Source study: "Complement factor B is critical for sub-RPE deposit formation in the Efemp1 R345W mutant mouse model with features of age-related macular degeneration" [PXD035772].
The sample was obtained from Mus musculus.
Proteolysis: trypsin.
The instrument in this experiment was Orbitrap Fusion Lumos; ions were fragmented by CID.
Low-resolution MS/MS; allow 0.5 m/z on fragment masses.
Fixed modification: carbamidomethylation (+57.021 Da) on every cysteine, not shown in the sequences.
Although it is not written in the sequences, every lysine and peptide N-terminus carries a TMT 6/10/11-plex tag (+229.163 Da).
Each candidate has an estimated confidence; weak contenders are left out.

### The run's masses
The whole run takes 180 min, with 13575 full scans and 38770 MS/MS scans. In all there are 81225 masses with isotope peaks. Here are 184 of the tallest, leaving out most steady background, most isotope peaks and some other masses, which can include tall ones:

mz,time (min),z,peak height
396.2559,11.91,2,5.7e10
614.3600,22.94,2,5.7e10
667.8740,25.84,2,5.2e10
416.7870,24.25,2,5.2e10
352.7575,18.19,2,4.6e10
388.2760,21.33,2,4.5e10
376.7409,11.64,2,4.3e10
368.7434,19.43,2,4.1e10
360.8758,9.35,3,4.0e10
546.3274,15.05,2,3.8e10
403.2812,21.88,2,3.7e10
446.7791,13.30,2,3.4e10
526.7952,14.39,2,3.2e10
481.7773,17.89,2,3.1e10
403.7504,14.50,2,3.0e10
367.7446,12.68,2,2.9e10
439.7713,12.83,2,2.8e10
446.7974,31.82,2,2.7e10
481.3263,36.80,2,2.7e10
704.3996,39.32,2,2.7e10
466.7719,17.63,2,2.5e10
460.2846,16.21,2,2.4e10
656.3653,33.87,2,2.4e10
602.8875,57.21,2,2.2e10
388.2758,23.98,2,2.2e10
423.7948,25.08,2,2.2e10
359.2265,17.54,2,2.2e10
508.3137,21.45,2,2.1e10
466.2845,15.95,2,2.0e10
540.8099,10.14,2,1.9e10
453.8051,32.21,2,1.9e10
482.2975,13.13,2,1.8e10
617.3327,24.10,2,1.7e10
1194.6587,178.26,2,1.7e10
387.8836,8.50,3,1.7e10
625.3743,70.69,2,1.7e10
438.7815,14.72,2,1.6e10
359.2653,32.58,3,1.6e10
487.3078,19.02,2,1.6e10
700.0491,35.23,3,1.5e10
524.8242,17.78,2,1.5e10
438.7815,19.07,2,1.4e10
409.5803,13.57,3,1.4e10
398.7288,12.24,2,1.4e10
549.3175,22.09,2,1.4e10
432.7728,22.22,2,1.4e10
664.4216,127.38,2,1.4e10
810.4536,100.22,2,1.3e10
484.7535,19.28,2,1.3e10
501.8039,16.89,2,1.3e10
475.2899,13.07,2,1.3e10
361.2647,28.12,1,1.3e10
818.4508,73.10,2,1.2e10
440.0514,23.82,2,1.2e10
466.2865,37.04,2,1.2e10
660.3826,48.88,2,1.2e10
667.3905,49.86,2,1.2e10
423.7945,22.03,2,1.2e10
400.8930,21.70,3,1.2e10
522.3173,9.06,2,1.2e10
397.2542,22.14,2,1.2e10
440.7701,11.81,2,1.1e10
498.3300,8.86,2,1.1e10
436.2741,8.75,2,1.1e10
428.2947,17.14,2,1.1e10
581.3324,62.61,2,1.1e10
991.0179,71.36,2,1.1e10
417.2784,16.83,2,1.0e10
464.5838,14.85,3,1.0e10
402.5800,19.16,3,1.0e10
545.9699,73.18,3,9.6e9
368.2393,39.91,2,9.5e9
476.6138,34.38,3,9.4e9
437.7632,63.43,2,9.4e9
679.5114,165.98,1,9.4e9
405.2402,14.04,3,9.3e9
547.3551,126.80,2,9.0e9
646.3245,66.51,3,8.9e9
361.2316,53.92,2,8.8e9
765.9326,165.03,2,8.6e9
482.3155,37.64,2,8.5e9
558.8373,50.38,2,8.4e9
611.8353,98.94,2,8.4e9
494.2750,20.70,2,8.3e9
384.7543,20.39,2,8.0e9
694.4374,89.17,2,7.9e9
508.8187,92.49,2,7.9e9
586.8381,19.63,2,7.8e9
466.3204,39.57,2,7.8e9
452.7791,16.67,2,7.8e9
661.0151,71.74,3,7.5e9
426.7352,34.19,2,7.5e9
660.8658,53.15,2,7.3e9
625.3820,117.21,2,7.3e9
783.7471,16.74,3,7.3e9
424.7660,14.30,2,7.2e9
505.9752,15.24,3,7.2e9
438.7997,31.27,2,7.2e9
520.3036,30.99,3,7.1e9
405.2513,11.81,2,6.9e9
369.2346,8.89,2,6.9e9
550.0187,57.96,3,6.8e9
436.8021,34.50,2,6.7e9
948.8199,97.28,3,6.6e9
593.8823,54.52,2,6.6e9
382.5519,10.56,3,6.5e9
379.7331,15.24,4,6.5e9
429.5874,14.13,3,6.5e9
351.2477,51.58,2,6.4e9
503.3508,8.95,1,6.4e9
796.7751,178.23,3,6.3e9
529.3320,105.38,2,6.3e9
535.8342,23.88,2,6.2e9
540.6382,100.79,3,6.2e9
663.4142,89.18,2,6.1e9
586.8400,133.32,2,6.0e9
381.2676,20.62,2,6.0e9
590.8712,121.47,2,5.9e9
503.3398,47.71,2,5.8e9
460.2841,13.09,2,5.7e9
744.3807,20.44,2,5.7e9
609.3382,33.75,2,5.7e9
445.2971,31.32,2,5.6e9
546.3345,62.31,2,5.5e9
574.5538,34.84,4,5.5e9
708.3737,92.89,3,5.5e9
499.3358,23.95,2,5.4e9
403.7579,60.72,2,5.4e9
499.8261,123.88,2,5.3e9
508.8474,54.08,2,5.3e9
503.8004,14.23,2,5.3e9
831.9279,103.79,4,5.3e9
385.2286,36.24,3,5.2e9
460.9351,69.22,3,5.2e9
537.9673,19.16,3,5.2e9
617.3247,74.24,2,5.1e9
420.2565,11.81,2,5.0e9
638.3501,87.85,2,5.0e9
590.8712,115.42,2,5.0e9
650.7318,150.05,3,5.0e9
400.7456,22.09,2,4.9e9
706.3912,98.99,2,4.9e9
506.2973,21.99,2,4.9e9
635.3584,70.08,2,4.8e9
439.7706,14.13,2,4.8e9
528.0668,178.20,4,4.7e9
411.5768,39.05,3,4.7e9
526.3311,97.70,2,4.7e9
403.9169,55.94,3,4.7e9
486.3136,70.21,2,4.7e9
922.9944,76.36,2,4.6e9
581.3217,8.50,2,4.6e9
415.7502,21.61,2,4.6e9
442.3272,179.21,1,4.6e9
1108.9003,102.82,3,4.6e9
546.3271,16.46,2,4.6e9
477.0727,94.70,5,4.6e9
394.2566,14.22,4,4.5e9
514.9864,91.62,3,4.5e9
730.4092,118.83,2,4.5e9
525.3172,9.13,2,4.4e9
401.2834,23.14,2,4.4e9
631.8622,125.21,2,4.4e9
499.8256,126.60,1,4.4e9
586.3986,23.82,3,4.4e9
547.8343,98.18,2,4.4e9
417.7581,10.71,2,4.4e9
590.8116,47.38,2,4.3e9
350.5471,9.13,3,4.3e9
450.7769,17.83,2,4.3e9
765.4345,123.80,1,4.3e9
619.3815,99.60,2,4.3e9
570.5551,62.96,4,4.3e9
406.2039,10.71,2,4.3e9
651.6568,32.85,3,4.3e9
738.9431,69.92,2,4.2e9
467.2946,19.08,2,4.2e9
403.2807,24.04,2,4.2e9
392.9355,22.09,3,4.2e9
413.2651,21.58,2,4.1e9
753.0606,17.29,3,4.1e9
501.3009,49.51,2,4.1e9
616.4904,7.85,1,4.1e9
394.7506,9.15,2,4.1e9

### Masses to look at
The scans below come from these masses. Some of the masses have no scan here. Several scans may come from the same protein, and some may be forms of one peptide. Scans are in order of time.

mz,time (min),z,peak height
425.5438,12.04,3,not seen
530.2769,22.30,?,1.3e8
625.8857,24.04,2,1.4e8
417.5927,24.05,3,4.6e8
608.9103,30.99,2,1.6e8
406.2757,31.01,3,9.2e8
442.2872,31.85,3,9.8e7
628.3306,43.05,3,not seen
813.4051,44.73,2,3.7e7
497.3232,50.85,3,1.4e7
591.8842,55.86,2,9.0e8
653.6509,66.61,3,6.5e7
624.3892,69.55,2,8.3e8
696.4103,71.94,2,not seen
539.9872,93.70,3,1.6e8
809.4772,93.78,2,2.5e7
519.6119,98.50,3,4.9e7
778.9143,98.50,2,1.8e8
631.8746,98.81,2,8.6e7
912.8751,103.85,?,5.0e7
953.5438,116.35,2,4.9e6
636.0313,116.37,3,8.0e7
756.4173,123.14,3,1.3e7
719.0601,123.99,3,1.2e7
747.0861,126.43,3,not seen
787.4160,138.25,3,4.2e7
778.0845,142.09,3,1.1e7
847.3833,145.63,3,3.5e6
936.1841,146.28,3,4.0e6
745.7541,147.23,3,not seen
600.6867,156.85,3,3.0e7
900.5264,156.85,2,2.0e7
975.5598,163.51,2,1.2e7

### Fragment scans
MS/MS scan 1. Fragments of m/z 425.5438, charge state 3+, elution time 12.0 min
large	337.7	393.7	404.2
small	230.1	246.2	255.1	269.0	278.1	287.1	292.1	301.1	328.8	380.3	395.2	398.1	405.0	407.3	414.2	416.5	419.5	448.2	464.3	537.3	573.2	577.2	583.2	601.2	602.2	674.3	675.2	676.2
Matched peaks: 448.2 -> y(3) +CIR; 577.2 -> y(4) +E; 674.3 -> y(5) +P; 337.7 -> y(5)++; 601.2 -> b(3) +M(+15.99)SH; 301.1 -> b(3)++; 328.8 -> y(5)-H2O++; 419.5 -> p-H2O+++; 602.2 -> b(3) isotope; 675.2 -> y(5) isotope
First choice: M(+15.99)SHPECIR
Posterior probability: 98%

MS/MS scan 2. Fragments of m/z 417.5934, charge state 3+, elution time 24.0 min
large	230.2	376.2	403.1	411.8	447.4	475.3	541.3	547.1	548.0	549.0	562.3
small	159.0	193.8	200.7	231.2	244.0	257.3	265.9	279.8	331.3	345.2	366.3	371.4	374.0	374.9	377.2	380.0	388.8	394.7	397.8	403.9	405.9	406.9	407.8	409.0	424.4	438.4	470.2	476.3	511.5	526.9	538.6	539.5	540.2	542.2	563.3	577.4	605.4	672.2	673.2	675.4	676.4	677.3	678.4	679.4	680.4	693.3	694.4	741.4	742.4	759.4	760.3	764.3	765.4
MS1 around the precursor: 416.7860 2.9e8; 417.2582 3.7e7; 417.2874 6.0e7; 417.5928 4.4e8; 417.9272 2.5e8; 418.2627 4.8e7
Matched peaks: 376.2 -> y(1) +K; 475.3 -> y(2) +V; 562.3 -> y(3) +S; 693.3 -> y(4) +M; 764.3 -> y(5) +A; 244.0 -> b(2)++ +RT; 279.8 -> b(3)++ +A; 345.2 -> b(4)++ +M; 388.8 -> b(5)++ +S; 438.4 -> b(6)++ +V; 424.4 -> y(6)-H2O++; 470.2 -> b(2)-NH3; 541.3 -> b(3)-NH3; 411.8 -> p-H2O+++; 377.2 -> y(1) isotope; 542.2 -> b(3)-NH3 isotope
First choice: RTAMSVK
Posterior probability: 99%

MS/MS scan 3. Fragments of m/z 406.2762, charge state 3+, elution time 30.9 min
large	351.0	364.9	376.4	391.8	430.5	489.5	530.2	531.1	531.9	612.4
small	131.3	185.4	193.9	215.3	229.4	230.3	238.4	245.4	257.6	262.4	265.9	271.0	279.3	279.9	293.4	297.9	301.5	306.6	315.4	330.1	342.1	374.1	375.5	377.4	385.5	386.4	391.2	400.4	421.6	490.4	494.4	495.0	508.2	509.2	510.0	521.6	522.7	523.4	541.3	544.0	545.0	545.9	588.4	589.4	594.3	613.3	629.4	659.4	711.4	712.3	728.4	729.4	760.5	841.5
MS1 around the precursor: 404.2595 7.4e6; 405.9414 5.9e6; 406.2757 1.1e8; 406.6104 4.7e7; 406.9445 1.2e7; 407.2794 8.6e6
Matched peaks: 376.4 -> y(1) +K; 489.5 -> y(2) +I; 588.4 -> y(3) +V; 659.4 -> y(4) +A; 760.5 -> y(5) +T; 279.9 -> b(3)++ +RAT; 629.4 -> b(4) +A; 315.4 -> b(4)++; 728.4 -> b(5) +V; 364.9 -> b(5)++; 841.5 -> b(6) +I; 421.6 -> b(6)++; 541.3 -> b(3)-NH3; 530.2 -> a(3); 400.4 -> p-H2O+++; 377.4 -> y(1) isotope; 490.4 -> y(2) isotope; 589.4 -> y(3) isotope; 729.4 -> b(5) isotope
First choice: RATAVIK
Posterior probability: 99%

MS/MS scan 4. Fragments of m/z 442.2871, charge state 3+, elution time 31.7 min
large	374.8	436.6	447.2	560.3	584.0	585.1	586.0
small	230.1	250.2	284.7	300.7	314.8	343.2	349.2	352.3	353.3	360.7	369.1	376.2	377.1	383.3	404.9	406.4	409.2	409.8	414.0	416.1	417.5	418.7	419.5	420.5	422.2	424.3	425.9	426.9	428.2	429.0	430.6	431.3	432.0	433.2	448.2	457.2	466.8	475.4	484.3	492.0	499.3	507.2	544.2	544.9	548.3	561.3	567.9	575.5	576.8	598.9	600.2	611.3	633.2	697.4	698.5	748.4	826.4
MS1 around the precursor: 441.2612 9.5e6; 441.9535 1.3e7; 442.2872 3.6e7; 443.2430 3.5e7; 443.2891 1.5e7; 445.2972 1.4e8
Matched peaks: 376.2 -> y(1) +K; 447.2 -> y(2) +A; 560.3 -> y(3) +L; 697.4 -> y(4) +H; 349.2 -> y(4)++; 826.4 -> y(5) +E; 343.2 -> b(1) +L; 499.3 -> b(2) +R; 314.8 -> b(3)++ +E; 383.3 -> b(4)++ +H; 475.4 -> b(6)++ +LA; 611.3 -> b(3)-NH3; 436.6 -> p-H2O+++; 377.1 -> y(1) isotope; 448.2 -> y(2) isotope; 561.3 -> y(3) isotope; 698.5 -> y(4) isotope
First choice: LREHLAK
Posterior probability: 99%

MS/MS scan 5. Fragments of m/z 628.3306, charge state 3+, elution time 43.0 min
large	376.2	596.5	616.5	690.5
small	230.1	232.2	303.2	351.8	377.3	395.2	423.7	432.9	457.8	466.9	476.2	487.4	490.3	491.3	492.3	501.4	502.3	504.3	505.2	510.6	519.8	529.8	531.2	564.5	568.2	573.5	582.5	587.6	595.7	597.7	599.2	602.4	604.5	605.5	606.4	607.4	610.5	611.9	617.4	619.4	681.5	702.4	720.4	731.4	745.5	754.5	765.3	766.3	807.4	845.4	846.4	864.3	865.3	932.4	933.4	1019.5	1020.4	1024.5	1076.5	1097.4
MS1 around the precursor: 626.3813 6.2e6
Matched peaks: 376.2 -> y(1) +K; 504.3 -> y(2) +Q; 605.5 -> y(3) +T; 720.4 -> y(4) +D; 807.4 -> y(5) +S; 476.2 -> y(7)++ +SG; 519.8 -> y(8)++ +S; 531.2 -> b(3) +SLT; 602.4 -> b(4) +A; 731.4 -> b(5) +E; 845.4 -> b(6) +N; 932.4 -> b(7) +S; 466.9 -> b(7)++; 1019.5 -> b(8) +S; 1076.5 -> b(9) +G; 582.5 -> b(10)++ +S; 690.5 -> b(12)++ +DT; 702.4 -> y(4)-H2O; 846.4 -> y(6)-H2O; 501.4 -> b(8)-H2O++; 529.8 -> b(9)-H2O++; 745.5 -> b(13)-H2O++; 377.3 -> y(1) isotope; 505.2 -> y(2) isotope
First choice: SLTAENSSGSDTQK
Posterior probability: 99%

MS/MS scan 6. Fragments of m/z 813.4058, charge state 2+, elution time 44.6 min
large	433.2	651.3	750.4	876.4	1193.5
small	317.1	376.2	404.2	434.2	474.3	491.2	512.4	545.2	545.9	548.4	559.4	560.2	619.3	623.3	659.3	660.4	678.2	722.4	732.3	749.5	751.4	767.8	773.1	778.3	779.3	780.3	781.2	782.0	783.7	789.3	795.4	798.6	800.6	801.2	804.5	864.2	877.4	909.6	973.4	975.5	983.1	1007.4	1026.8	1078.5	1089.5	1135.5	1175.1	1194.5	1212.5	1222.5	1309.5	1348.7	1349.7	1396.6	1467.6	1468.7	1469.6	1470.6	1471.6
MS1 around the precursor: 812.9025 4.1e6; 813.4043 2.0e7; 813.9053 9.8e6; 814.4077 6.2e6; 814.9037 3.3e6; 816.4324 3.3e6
Matched peaks: 433.2 -> y(2) +GK; 548.4 -> y(3) +D; 619.3 -> y(4) +A; 779.3 -> y(5) +C; 876.4 -> y(6) +P; 975.5 -> y(7) +V; 1135.5 -> y(8) +C; 1309.5 -> y(10) +SS; 317.1 -> b(1) +S; 404.2 -> b(2) +S; 491.2 -> b(3) +S; 651.3 -> b(4) +C; 750.4 -> b(5) +V; 1007.4 -> b(7) +PC; 1078.5 -> b(8) +A; 1193.5 -> b(9) +D; 474.3 -> b(3)-NH3; 732.3 -> b(5)-H2O; 623.3 -> a(4); 722.4 -> a(5); 804.5 -> p-H2O++; 434.2 -> y(2) isotope; 751.4 -> b(5) isotope; 877.4 -> y(6) isotope; 1194.5 -> b(9) isotope
First choice: SSSCVPCADGK
Posterior probability: 99%

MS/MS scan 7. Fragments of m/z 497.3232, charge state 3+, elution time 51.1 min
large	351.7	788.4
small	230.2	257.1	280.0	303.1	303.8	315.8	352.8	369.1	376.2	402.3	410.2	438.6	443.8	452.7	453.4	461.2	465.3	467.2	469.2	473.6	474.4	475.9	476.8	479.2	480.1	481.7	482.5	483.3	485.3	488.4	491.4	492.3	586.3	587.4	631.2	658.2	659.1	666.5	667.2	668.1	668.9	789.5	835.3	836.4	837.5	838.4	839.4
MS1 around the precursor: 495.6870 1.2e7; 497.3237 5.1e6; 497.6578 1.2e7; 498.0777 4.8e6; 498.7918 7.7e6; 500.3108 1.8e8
Matched peaks: 376.2 -> y(1) +K; 586.3 -> y(3) +PI; 788.4 -> y(5) +TT; 351.7 -> b(2)++ +KD; 402.3 -> b(3)++ +T; 491.4 -> p-H2O+++; 789.5 -> y(5) isotope
First choice: KDTTPIK
Posterior probability: 90%

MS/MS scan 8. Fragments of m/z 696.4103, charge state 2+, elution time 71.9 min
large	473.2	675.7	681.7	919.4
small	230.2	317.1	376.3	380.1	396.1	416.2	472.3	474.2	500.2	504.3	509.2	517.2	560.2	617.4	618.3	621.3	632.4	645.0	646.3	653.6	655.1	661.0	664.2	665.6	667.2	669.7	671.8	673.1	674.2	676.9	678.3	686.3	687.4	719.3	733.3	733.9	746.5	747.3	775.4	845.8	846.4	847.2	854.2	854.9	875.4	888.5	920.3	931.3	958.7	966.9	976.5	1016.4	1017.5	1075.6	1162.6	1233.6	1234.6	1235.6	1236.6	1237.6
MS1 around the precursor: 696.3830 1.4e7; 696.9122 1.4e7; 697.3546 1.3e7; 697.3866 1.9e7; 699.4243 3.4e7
Matched peaks: 376.3 -> y(1) +K; 504.3 -> y(2) +Q; 617.4 -> y(3) +I; 746.5 -> y(4) +E; 875.4 -> y(5) +E; 976.5 -> y(6) +T; 1075.6 -> y(7) +V; 317.1 -> b(1) +S; 416.2 -> b(2) +V; 517.2 -> b(3) +T; 646.3 -> b(4) +E; 775.4 -> b(5) +E; 888.5 -> b(6) +I; 1016.4 -> b(7) +Q; 687.4 -> p-H2O++; 747.3 -> y(4) isotope; 1017.5 -> b(7) isotope
First choice: SVTEEIQK
Posterior probability: 90%

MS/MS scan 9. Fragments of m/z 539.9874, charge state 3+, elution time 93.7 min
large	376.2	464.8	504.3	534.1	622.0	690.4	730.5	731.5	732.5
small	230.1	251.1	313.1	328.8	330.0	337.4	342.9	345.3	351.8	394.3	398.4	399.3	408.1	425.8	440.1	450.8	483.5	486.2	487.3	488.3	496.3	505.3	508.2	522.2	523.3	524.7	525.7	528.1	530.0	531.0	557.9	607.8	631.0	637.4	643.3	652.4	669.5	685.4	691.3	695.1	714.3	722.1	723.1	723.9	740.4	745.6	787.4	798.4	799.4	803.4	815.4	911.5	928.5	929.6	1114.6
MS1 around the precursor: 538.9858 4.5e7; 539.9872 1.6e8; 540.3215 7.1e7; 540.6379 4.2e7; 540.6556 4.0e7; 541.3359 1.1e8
Matched peaks: 376.2 -> y(1) +K; 504.3 -> y(2) +Q; 690.4 -> y(3) +W; 803.4 -> y(4) +L; 637.4 -> y(8)++; 345.3 -> b(1) +D; 251.1 -> b(2)++ +R; 351.8 -> b(4)++ +NS; 815.4 -> b(5) +I; 408.1 -> b(5)++; 928.5 -> b(6) +L; 464.8 -> b(6)++; 1114.6 -> b(7) +W; 557.9 -> b(7)++; 622.0 -> b(8)++ +Q; 486.2 -> y(2)-H2O; 487.3 -> y(2)-NH3; 798.4 -> b(5)-NH3; 911.5 -> b(6)-NH3; 534.1 -> p-H2O+++; 488.3 -> y(2)-NH3 isotope; 505.3 -> y(2) isotope; 691.3 -> y(3) isotope; 799.4 -> b(5)-NH3 isotope; 929.6 -> b(6) isotope
First choice: DRNSILWQK
Posterior probability: 99%

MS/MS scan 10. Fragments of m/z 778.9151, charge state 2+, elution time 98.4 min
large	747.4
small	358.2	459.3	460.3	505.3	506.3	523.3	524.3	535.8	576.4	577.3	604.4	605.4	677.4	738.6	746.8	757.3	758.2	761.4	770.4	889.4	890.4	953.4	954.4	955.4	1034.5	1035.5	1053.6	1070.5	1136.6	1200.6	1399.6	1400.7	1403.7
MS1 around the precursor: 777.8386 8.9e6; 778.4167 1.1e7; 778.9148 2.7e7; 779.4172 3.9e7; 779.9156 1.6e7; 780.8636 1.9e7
Matched peaks: 523.3 -> y(2) +M(+15.99)K; 953.4 -> y(6); 358.2 -> b(1) +Q; 604.4 -> b(3) +FV; 1035.5 -> y(7)-NH3; 576.4 -> a(3); 524.3 -> y(2) isotope
First choice: QFVPMSDM(+15.99)K
Posterior probability: 98%

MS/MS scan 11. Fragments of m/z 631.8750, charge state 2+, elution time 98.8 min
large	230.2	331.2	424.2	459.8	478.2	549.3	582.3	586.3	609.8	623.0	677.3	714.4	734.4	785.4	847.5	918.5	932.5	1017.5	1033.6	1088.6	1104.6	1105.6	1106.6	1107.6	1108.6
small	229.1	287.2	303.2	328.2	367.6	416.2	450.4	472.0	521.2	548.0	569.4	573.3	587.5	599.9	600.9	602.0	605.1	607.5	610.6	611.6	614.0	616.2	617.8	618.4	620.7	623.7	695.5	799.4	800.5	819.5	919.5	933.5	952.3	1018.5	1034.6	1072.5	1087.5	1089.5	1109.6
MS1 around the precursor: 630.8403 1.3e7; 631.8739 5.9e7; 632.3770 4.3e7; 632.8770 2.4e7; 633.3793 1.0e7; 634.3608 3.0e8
Matched peaks: 416.2 -> y(4); 586.3 -> y(6) +GL; 714.4 -> y(7) +Q; 785.4 -> y(8) +A; 932.5 -> y(9) +F; 331.2 -> b(1) +T; 478.2 -> b(2) +F; 549.3 -> b(3) +A; 677.3 -> b(4) +Q; 734.4 -> b(5) +G; 847.5 -> b(6) +L; 918.5 -> b(7) +A; 1017.5 -> b(8) +V; 1088.6 -> b(9) +A; 229.1 -> y(2)-NH3; 328.2 -> y(3)-NH3; 569.4 -> y(6)-NH3; 303.2 -> a(1); 450.4 -> a(2); 521.2 -> a(3); 819.5 -> a(6); 623.0 -> p-H2O++; 587.5 -> y(6) isotope; 919.5 -> b(7) isotope; 933.5 -> y(9) isotope; 1018.5 -> b(8) isotope; 1089.5 -> b(9) isotope
First choice: TFAQGLAVAR
Posterior probability: 99%

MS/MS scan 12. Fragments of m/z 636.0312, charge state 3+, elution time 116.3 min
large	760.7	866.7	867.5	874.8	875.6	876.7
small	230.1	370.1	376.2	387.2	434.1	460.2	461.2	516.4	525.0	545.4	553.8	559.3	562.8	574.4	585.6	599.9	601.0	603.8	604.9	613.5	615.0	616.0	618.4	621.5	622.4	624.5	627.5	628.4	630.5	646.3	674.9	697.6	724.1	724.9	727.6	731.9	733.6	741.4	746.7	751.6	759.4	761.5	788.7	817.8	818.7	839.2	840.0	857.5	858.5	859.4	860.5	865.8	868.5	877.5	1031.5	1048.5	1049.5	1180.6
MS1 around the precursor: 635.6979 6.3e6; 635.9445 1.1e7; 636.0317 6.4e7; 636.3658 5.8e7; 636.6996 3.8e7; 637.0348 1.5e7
Matched peaks: 387.2 -> y(3) +PDR; 574.4 -> y(7)++; 724.1 -> y(10)++ +VSL; 788.7 -> y(11)++ +E; 460.2 -> b(2) +TE; 559.3 -> b(3) +V; 646.3 -> b(4) +S; 759.4 -> b(5) +L; 760.7 -> b(9)++; 866.7 -> b(11)++ +PD; 370.1 -> y(3)-NH3; 1031.5 -> y(6)-NH3; 628.4 -> b(4)-H2O; 741.4 -> b(5)-H2O; 857.5 -> b(11)-H2O++; 618.4 -> a(4); 525.0 -> y(6)++ or b(7)++; 858.5 -> y(5) or b(6); 461.2 -> b(2) isotope
First choice: TEVSLVW(+3.99)NKPDR
Posterior probability: 85%
Other possibilities: other - 15%

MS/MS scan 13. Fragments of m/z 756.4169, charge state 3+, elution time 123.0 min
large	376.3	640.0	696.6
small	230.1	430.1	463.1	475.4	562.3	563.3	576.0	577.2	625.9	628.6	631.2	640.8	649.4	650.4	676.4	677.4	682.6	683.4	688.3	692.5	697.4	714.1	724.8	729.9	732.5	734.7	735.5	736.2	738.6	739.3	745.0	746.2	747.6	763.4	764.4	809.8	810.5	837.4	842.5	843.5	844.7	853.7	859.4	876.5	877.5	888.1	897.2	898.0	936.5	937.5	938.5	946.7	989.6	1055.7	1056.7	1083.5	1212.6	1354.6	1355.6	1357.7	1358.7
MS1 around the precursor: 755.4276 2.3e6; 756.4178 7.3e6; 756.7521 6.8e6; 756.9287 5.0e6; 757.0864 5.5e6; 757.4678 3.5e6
Matched peaks: 376.3 -> y(1) +K; 475.4 -> y(2) +V; 562.3 -> y(3) +S; 649.4 -> y(4) +S; 763.4 -> y(5) +N; 876.5 -> y(6) +I; 989.6 -> y(7) +L; 576.0 -> b(8)++; 640.0 -> b(9)++ +Q; 696.6 -> b(10)++ +L; 809.8 -> b(12)++ +IN; 853.7 -> b(13)++ +S; 897.2 -> b(14)++ +S; 946.7 -> b(15)++ +V; 859.4 -> y(6)-NH3; 843.5 -> b(6)-H2O; 888.1 -> b(14)-H2O++; 937.5 -> b(15)-H2O++; 563.3 -> y(3) isotope; 650.4 -> y(4) isotope; 764.4 -> y(5) isotope; 877.5 -> y(6) isotope
First choice: RESGTTAW(+31.99)QLINSSVK
Posterior probability: 85%
Other possibilities: other - 15%

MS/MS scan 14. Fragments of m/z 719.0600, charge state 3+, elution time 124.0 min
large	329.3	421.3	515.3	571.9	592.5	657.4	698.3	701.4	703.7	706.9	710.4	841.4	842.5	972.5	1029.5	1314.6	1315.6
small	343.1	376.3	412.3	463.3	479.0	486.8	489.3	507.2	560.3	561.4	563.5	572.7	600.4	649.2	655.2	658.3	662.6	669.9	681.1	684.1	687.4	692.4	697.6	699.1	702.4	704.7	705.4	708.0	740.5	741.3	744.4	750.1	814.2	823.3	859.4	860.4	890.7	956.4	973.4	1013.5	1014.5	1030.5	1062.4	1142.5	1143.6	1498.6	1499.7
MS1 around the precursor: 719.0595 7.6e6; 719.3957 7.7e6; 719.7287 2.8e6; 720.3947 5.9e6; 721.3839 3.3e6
Matched peaks: 376.3 -> y(1) +K; 463.3 -> y(2) +S; 560.3 -> y(3) +P; 657.4 -> y(4) +P; 744.4 -> y(5) +S; 841.4 -> y(6) +P; 421.3 -> y(6)++; 956.4 -> y(7) +D; 1013.5 -> y(8) +G; 507.2 -> y(8)++; 592.5 -> y(10)++ +GI; 859.4 -> b(6); 972.5 -> b(7) +I; 1029.5 -> b(8) +G; 515.3 -> b(8)++; 1142.5 -> b(9) +I; 571.9 -> b(9)++; 600.4 -> b(10)++ +G; 1314.6 -> b(11) +D; 1498.6 -> b(13) +PS; 750.1 -> b(13)++; 890.7 -> b(16)++ +PPS; 697.6 -> b(12)-H2O++; 329.3 -> y(4)++ or b(1); 658.3 -> y(4) isotope; 842.5 -> y(6) isotope; 860.4 -> b(6) isotope; 973.4 -> b(7) isotope; 1014.5 -> y(8) isotope; 1143.6 -> b(9) isotope
First choice: VSAENEIGIGDPSPPSK
Posterior probability: 99%

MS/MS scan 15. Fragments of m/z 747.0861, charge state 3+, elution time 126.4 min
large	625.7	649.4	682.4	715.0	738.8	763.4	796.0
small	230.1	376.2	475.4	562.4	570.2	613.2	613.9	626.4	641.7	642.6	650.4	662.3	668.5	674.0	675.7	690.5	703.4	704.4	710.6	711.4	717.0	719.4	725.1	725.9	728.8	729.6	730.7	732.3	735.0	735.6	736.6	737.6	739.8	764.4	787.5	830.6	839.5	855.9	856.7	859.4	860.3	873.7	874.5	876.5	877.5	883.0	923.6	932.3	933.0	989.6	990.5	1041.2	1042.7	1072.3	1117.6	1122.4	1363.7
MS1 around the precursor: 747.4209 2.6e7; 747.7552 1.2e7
Against scan 13, the neutral mass is about 27.99 Da lighter. Recurring here: that scan's y(1), y(2), y(3), y(4), y(5), y(6) and y(7). Shifted by that mass, divided by the ion's charge: that scan's b(9)++ to 625.7, b(10)++ to 682.4, b(12)++ to 796.0, b(13)++ to 839.5, b(14)++ to 883.0.
Matched peaks: 376.2 -> y(1) +K; 475.4 -> y(2) +V; 562.4 -> y(3) +S; 649.4 -> y(4) +S; 763.4 -> y(5) +N; 876.5 -> y(6) +I; 989.6 -> y(7) +L; 1117.6 -> y(8) +Q; 1122.4 -> b(8); 625.7 -> b(9)++ +Q; 1363.7 -> b(10) +L; 682.4 -> b(10)++; 738.8 -> b(11)++ +I; 796.0 -> b(12)++ +N; 839.5 -> b(13)++ +S; 883.0 -> b(14)++ +S; 859.4 -> y(6)-NH3; 923.6 -> b(15)-H2O++; 650.4 -> y(4) isotope; 764.4 -> y(5) isotope; 877.5 -> y(6) isotope; 990.5 -> y(7) isotope
First choice: RESGTTAW(+3.99)QLINSSVK
Posterior probability: 80%
Other possibilities: other - 20%

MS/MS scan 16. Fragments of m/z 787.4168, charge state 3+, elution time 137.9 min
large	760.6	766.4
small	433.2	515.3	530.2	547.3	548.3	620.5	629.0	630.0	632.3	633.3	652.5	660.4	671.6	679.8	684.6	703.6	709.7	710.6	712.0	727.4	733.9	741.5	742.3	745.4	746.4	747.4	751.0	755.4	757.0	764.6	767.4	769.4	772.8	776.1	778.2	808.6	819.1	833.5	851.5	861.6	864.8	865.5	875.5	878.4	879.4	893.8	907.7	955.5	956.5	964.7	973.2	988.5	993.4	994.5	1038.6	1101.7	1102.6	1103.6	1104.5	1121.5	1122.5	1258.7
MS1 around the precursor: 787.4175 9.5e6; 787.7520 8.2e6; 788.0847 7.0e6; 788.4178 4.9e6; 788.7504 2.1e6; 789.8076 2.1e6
Matched peaks: 433.2 -> y(2) +GK; 547.3 -> y(3) +N; 660.4 -> y(4) +L; 878.4 -> y(5) +W(+31.99); 993.4 -> y(6) +D; 1121.5 -> y(7) +Q; 1258.7 -> y(8) +H; 630.0 -> y(8)++; 632.3 -> b(4); 745.4 -> b(5) +L; 955.5 -> b(7) +PI; 1102.6 -> b(8) +M(+15.99); 684.6 -> b(10)++ +HQ; 548.3 -> y(3) isotope; 633.3 -> b(4) isotope; 746.4 -> b(5) isotope; 879.4 -> y(5) isotope; 956.5 -> b(7) isotope; 994.5 -> y(6) isotope; 1122.5 -> y(7) isotope
First choice: SVSELPIM(+15.99)HQDW(+31.99)LNGK
Posterior probability: 85%
Other possibilities: other - 15%

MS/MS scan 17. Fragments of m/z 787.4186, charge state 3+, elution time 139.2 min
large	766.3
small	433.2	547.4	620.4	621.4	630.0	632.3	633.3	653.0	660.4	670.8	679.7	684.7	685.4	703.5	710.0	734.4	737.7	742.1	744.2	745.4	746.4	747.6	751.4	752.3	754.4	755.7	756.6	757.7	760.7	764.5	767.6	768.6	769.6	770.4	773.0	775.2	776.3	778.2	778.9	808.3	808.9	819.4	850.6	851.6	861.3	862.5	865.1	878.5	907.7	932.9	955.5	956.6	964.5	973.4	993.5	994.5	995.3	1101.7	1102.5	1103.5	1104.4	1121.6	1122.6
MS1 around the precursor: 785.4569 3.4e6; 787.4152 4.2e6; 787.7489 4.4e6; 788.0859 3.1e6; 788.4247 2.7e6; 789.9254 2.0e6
The same precursor as scan 16. The peaks in common include that scan's b(8), y(2), y(3), y(4), y(5), y(6), y(7) and y(8)++.
Matched peaks: 433.2 -> y(2) +GK; 547.4 -> y(3) +N; 660.4 -> y(4) +L; 878.5 -> y(5) +W(+31.99); 993.5 -> y(6) +D; 1121.6 -> y(7) +Q; 630.0 -> y(8)++ +H; 632.3 -> b(4); 745.4 -> b(5) +L; 955.5 -> b(7) +PI; 1102.5 -> b(8) +M(+15.99); 742.1 -> b(11)++ +HQD; 633.3 -> b(4) isotope; 994.5 -> y(6) isotope; 1122.6 -> y(7) isotope
First choice: SVSELPIM(+15.99)HQDW(+31.99)LNGK
Posterior probability: 85%
Other possibilities: SVSELP(+15.99)IMHQDW(+31.99)LNGK - 5%
The doubt is over which residue is modified.

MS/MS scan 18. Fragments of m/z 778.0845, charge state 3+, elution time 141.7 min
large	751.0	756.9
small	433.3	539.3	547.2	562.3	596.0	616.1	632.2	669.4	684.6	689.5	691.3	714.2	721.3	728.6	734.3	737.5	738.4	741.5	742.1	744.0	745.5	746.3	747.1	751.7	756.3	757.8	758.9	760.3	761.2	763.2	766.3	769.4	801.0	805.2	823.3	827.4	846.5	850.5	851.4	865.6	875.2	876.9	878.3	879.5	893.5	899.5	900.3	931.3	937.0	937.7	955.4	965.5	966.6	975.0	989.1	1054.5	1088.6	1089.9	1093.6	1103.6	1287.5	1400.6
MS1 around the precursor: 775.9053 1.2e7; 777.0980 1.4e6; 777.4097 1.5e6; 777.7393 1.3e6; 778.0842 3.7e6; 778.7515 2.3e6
Relative to scan 16, the neutral mass is about 28.00 Da lighter. The peaks in common include that scan's b(4), b(5), b(7), b(10)++, y(2) and y(3). Moved by the same mass, divided by the ion's charge: that scan's y(5) to 850.5, y(6) to 965.5, y(7) to 1093.6, y(8)++ to 616.1.
Matched peaks: 433.3 -> y(2) +GK; 547.2 -> y(3) +N; 850.5 -> y(5) +W(+3.99)L; 965.5 -> y(6) +D; 1093.6 -> y(7) +Q; 616.1 -> y(8)++ +H; 689.5 -> y(9)++ +M(+15.99); 632.2 -> b(4); 745.5 -> b(5) +L; 955.4 -> b(7) +PI; 684.6 -> b(10)++ +M(+15.99)HQ; 742.1 -> b(11)++ +D; 893.5 -> b(13)++ +W(+3.99)L; 851.4 -> y(5) isotope
First choice: SVSELPIM(+15.99)HQDW(+3.99)LNGK
Posterior probability: 85%
Other possibilities: other - 15%

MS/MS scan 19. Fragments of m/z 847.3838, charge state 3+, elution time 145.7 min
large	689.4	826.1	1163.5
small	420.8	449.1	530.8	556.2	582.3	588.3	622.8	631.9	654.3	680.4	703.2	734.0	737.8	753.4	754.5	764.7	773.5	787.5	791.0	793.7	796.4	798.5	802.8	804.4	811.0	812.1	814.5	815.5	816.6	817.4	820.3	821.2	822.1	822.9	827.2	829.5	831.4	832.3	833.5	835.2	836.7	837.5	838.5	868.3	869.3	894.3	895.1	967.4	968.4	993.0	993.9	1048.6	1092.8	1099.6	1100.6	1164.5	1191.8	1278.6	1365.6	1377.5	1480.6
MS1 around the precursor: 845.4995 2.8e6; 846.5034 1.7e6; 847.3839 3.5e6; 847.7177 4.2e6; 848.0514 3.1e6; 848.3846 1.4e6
Matched peaks: 654.3 -> y(4); 753.4 -> y(5) +V; 868.3 -> y(6) +D; 967.4 -> y(7) +V; 1163.5 -> y(9) +PV; 582.3 -> y(9)++; 1278.6 -> y(10) +D; 1365.6 -> y(11) +S; 1480.6 -> y(12) +D; 993.0 -> y(16)++; 556.2 -> b(3) +NPD; 703.2 -> b(4) +F; 420.8 -> b(5)++ +H; 530.8 -> b(7)++ +GY; 588.3 -> b(8)++ +D; 631.9 -> b(9)++ +S; 1377.5 -> b(10) +D; 689.4 -> b(10)++; 737.8 -> b(11)++ +P; 787.5 -> b(12)++ +V; 894.3 -> b(14)++ +VD; 680.4 -> b(10)-H2O++; 754.5 -> y(5) isotope; 869.3 -> y(6) isotope; 968.4 -> y(7) isotope; 1164.5 -> y(9) isotope
First choice: NPDFHGYDSDPVVDVW(+31.99)NM(+15.99)R
Posterior probability: 85%
Other possibilities: other - 15%

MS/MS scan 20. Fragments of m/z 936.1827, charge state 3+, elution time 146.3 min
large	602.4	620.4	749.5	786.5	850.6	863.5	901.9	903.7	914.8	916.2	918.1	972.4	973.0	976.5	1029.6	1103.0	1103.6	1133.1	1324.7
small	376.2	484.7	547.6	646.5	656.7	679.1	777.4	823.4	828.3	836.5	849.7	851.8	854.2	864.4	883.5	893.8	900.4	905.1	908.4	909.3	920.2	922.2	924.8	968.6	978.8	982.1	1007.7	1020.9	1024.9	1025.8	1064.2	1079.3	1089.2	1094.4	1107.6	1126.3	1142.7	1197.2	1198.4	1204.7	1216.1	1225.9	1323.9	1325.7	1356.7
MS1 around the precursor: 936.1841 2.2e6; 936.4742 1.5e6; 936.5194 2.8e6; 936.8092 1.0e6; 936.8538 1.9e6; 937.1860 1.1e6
Matched peaks: 376.2 -> y(1) +K; 602.4 -> y(3) +PE; 749.5 -> y(4) +F; 863.5 -> y(5) +N; 976.5 -> y(6) +L; 1107.6 -> y(7) +M; 1356.7 -> b(9); 679.1 -> b(9)++; 786.5 -> b(11)++ +SQ; 850.6 -> b(12)++ +Q; 916.2 -> b(13)++ +M; 972.4 -> b(14)++ +L; 1029.6 -> b(15)++ +N; 1103.0 -> b(16)++ +F; 1216.1 -> b(18)++ +PE; 777.4 -> b(11)-H2O++; 1142.7 -> b(17)-H2O++; 864.4 -> y(5) isotope
First choice: GKPELQSSASQQMLNFPEK
Posterior probability: 99%

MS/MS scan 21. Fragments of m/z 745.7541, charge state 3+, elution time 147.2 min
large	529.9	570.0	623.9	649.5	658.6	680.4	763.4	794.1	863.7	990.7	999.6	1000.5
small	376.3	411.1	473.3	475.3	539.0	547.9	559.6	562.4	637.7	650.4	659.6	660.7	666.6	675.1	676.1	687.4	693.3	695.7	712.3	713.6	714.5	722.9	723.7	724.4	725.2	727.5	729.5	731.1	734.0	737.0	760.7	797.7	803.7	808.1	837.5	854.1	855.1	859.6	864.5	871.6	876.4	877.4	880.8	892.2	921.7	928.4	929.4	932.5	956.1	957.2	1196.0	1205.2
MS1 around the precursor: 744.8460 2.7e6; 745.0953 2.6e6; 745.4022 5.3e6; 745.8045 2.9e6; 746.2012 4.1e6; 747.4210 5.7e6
Against scan 13, the neutral mass is about 31.99 Da lighter. The peaks in common include that scan's y(1), y(2), y(3), y(4), y(5) and y(6). Shifted by that mass, divided by the ion's charge: that scan's b(9)++ to 623.9, b(10)++ to 680.4, b(12)++ to 794.1, b(13)++ to 837.5.
Matched peaks: 376.3 -> y(1) +K; 475.3 -> y(2) +V; 562.4 -> y(3) +S; 649.5 -> y(4) +S; 763.4 -> y(5) +N; 876.4 -> y(6) +I; 932.5 -> b(7); 623.9 -> b(9)++ +WQ; 680.4 -> b(10)++ +L; 737.0 -> b(11)++ +I; 794.1 -> b(12)++ +N; 837.5 -> b(13)++ +S; 559.6 -> y(8)++ or b(8)++; 650.4 -> y(4) isotope
First choice: RESGTTAWQLINSSVK
Posterior probability: 99%

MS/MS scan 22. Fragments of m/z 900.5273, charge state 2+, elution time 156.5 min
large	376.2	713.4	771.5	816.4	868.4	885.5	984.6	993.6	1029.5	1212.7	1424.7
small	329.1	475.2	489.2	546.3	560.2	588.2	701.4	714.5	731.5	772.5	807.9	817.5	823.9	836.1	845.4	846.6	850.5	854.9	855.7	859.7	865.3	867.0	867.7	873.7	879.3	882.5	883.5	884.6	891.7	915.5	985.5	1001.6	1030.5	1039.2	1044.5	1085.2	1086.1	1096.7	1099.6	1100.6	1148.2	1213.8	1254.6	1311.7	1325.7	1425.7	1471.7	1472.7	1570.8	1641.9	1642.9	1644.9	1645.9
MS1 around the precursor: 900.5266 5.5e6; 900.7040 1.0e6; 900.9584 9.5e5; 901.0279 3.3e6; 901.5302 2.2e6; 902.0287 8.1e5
Matched peaks: 376.2 -> y(1) +K; 475.2 -> y(2) +V; 546.3 -> y(3) +A; 771.5 -> y(5) +PQ; 885.5 -> y(6) +N; 984.6 -> y(7) +V; 1099.6 -> y(8) +D; 1212.7 -> y(9) +L; 1311.7 -> y(10) +V; 1471.7 -> y(11) +C; 329.1 -> b(1) +V; 489.2 -> b(2) +C; 588.2 -> b(3) +V; 701.4 -> b(4) +L; 816.4 -> b(5) +D; 915.5 -> b(6) +V; 1029.5 -> b(7) +N; 1254.6 -> b(9) +PQ; 1325.7 -> b(10) +A; 1424.7 -> b(11) +V; 868.4 -> y(6)-NH3; 560.2 -> a(3); 1001.6 -> a(7); 891.7 -> p-H2O++; 772.5 -> y(5) isotope; 817.5 -> b(5) isotope; 985.5 -> y(7) isotope; 1030.5 -> b(7) isotope; 1100.6 -> y(8) isotope; 1213.8 -> y(9) isotope; 1425.7 -> b(11) isotope; 1472.7 -> y(11) isotope
First choice: VCVLDVNPQAVK
Posterior probability: 99%

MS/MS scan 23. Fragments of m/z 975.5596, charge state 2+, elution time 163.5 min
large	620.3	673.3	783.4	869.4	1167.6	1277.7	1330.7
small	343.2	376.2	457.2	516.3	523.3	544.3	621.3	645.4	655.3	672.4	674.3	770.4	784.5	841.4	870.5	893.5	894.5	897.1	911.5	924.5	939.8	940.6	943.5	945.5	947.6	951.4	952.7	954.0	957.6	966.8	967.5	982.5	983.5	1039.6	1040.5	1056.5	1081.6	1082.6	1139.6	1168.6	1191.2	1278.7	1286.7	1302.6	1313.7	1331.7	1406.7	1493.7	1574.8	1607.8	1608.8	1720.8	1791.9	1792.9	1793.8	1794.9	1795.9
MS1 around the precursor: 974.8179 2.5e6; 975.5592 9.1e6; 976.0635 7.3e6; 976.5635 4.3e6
Matched peaks: 376.2 -> y(1) +K; 523.3 -> y(2) +F; 620.3 -> y(3) +P; 783.4 -> y(4) +Y; 911.5 -> y(5) +Q; 982.5 -> y(6) +A; 1081.6 -> y(7) +V; 1277.7 -> y(9) +PV; 1406.7 -> y(10) +E; 1493.7 -> y(11) +S; 1607.8 -> y(12) +N; 343.2 -> b(1) +L; 457.2 -> b(2) +N; 544.3 -> b(3) +S; 673.3 -> b(4) +E; 770.4 -> b(5) +P; 869.4 -> b(6) +V; 1039.6 -> b(8) +VA; 1167.6 -> b(9) +Q; 1330.7 -> b(10) +Y; 1574.8 -> b(12) +PF; 893.5 -> y(5)-H2O; 894.5 -> y(5)-NH3; 655.3 -> b(4)-H2O; 951.4 -> b(7)-NH3; 1313.7 -> b(10)-NH3; 516.3 -> a(3); 645.4 -> a(4); 841.4 -> a(6); 940.6 -> a(7); 1139.6 -> a(9); 1302.6 -> a(10); 966.8 -> p-H2O++; 621.3 -> y(3) isotope; 674.3 -> b(4) isotope; 784.5 -> y(4) isotope; 870.5 -> b(6) isotope; 983.5 -> y(6) isotope; 1040.5 -> b(8) isotope; 1082.6 -> y(7) isotope; 1168.6 -> b(9) isotope; 1278.7 -> y(9) isotope; 1331.7 -> b(10) isotope; 1608.8 -> y(12) isotope
First choice: LNSEPVVAQYPFK
Posterior probability: 99%

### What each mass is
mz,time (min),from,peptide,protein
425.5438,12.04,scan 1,M(+15.99)SHPECIR,Inhca
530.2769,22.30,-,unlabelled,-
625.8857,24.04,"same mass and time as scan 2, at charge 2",RTAMSVK,Ttn
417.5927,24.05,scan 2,RTAMSVK,Ttn
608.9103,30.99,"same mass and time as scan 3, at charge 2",RATAVIK,Ttn
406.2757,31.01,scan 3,RATAVIK,Ttn
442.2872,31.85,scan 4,LREHLAK,Hyou1 (or a close relative)
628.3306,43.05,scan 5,SLTAENSSGSDTQK,Ttn
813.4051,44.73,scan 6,SSSCVPCADGK,Inhca
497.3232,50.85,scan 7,KDTTPIK,Ttn
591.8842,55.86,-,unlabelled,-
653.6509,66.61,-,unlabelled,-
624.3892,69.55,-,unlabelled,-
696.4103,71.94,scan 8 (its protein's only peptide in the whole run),SVTEEIQK,Fgd4 (rests on one peptide)
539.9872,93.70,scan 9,DRNSILWQK,Ttn
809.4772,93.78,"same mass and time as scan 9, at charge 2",DRNSILWQK,Ttn
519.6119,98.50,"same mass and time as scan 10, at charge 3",QFVPMSDM(+15.99)K,Ttn
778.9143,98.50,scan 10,QFVPMSDM(+15.99)K,Ttn
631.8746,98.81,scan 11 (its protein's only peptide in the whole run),TFAQGLAVAR,Gpc4 (rests on one peptide)
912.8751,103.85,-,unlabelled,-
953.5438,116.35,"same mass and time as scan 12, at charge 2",TEVSLVW(+3.99)NKPDR,Ttn
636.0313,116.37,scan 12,TEVSLVW(+3.99)NKPDR,Ttn
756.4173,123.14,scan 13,RESGTTAW(+31.99)QLINSSVK,Ttn
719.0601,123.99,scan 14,VSAENEIGIGDPSPPSK,Ttn
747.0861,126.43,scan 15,RESGTTAW(+3.99)QLINSSVK (uncertain),"Ttn, if the peptide is right"
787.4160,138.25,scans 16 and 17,SVSELPIM(+15.99)HQDW(+31.99)LNGK,MAb 31C6 heavy chain (A0A0B6VMB2)
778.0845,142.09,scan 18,SVSELPIM(+15.99)HQDW(+3.99)LNGK,MAb 31C6 heavy chain (A0A0B6VMB2)
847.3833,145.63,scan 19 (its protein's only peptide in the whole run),NPDFHGYDSDPVVDVW(+31.99)NM(+15.99)R,Ndufb11 (rests on one peptide)
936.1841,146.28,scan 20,GKPELQSSASQQMLNFPEK,Smarcc2
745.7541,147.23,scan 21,RESGTTAWQLINSSVK,Ttn
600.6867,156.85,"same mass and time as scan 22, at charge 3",VCVLDVNPQAVK,Mpp2
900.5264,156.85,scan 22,VCVLDVNPQAVK,Mpp2
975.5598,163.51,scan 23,LNSEPVVAQYPFK,Ttn

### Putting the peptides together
- Scans 1 and 6: 2 peptides of Inhibitor of carbonic anhydrase (Inhca, Q9DBD0). These scans cover residues 62-69 and 169-179 of its 700 residues.
- Scans 2, 3, 5, 7, 9, 10, 12, 13, 14, 21 and 23: 10 peptides of Titin (Ttn, A2ASS6). These scans cover residues 18875-18891, 19213-19224, 20759-20772, 21120-21126, 24116-24128, 28499-28507, 30570-30585, 30891-30897, 32307-32313 and 33781-33789 of its 35213 residues. Scan 15 may belong here too.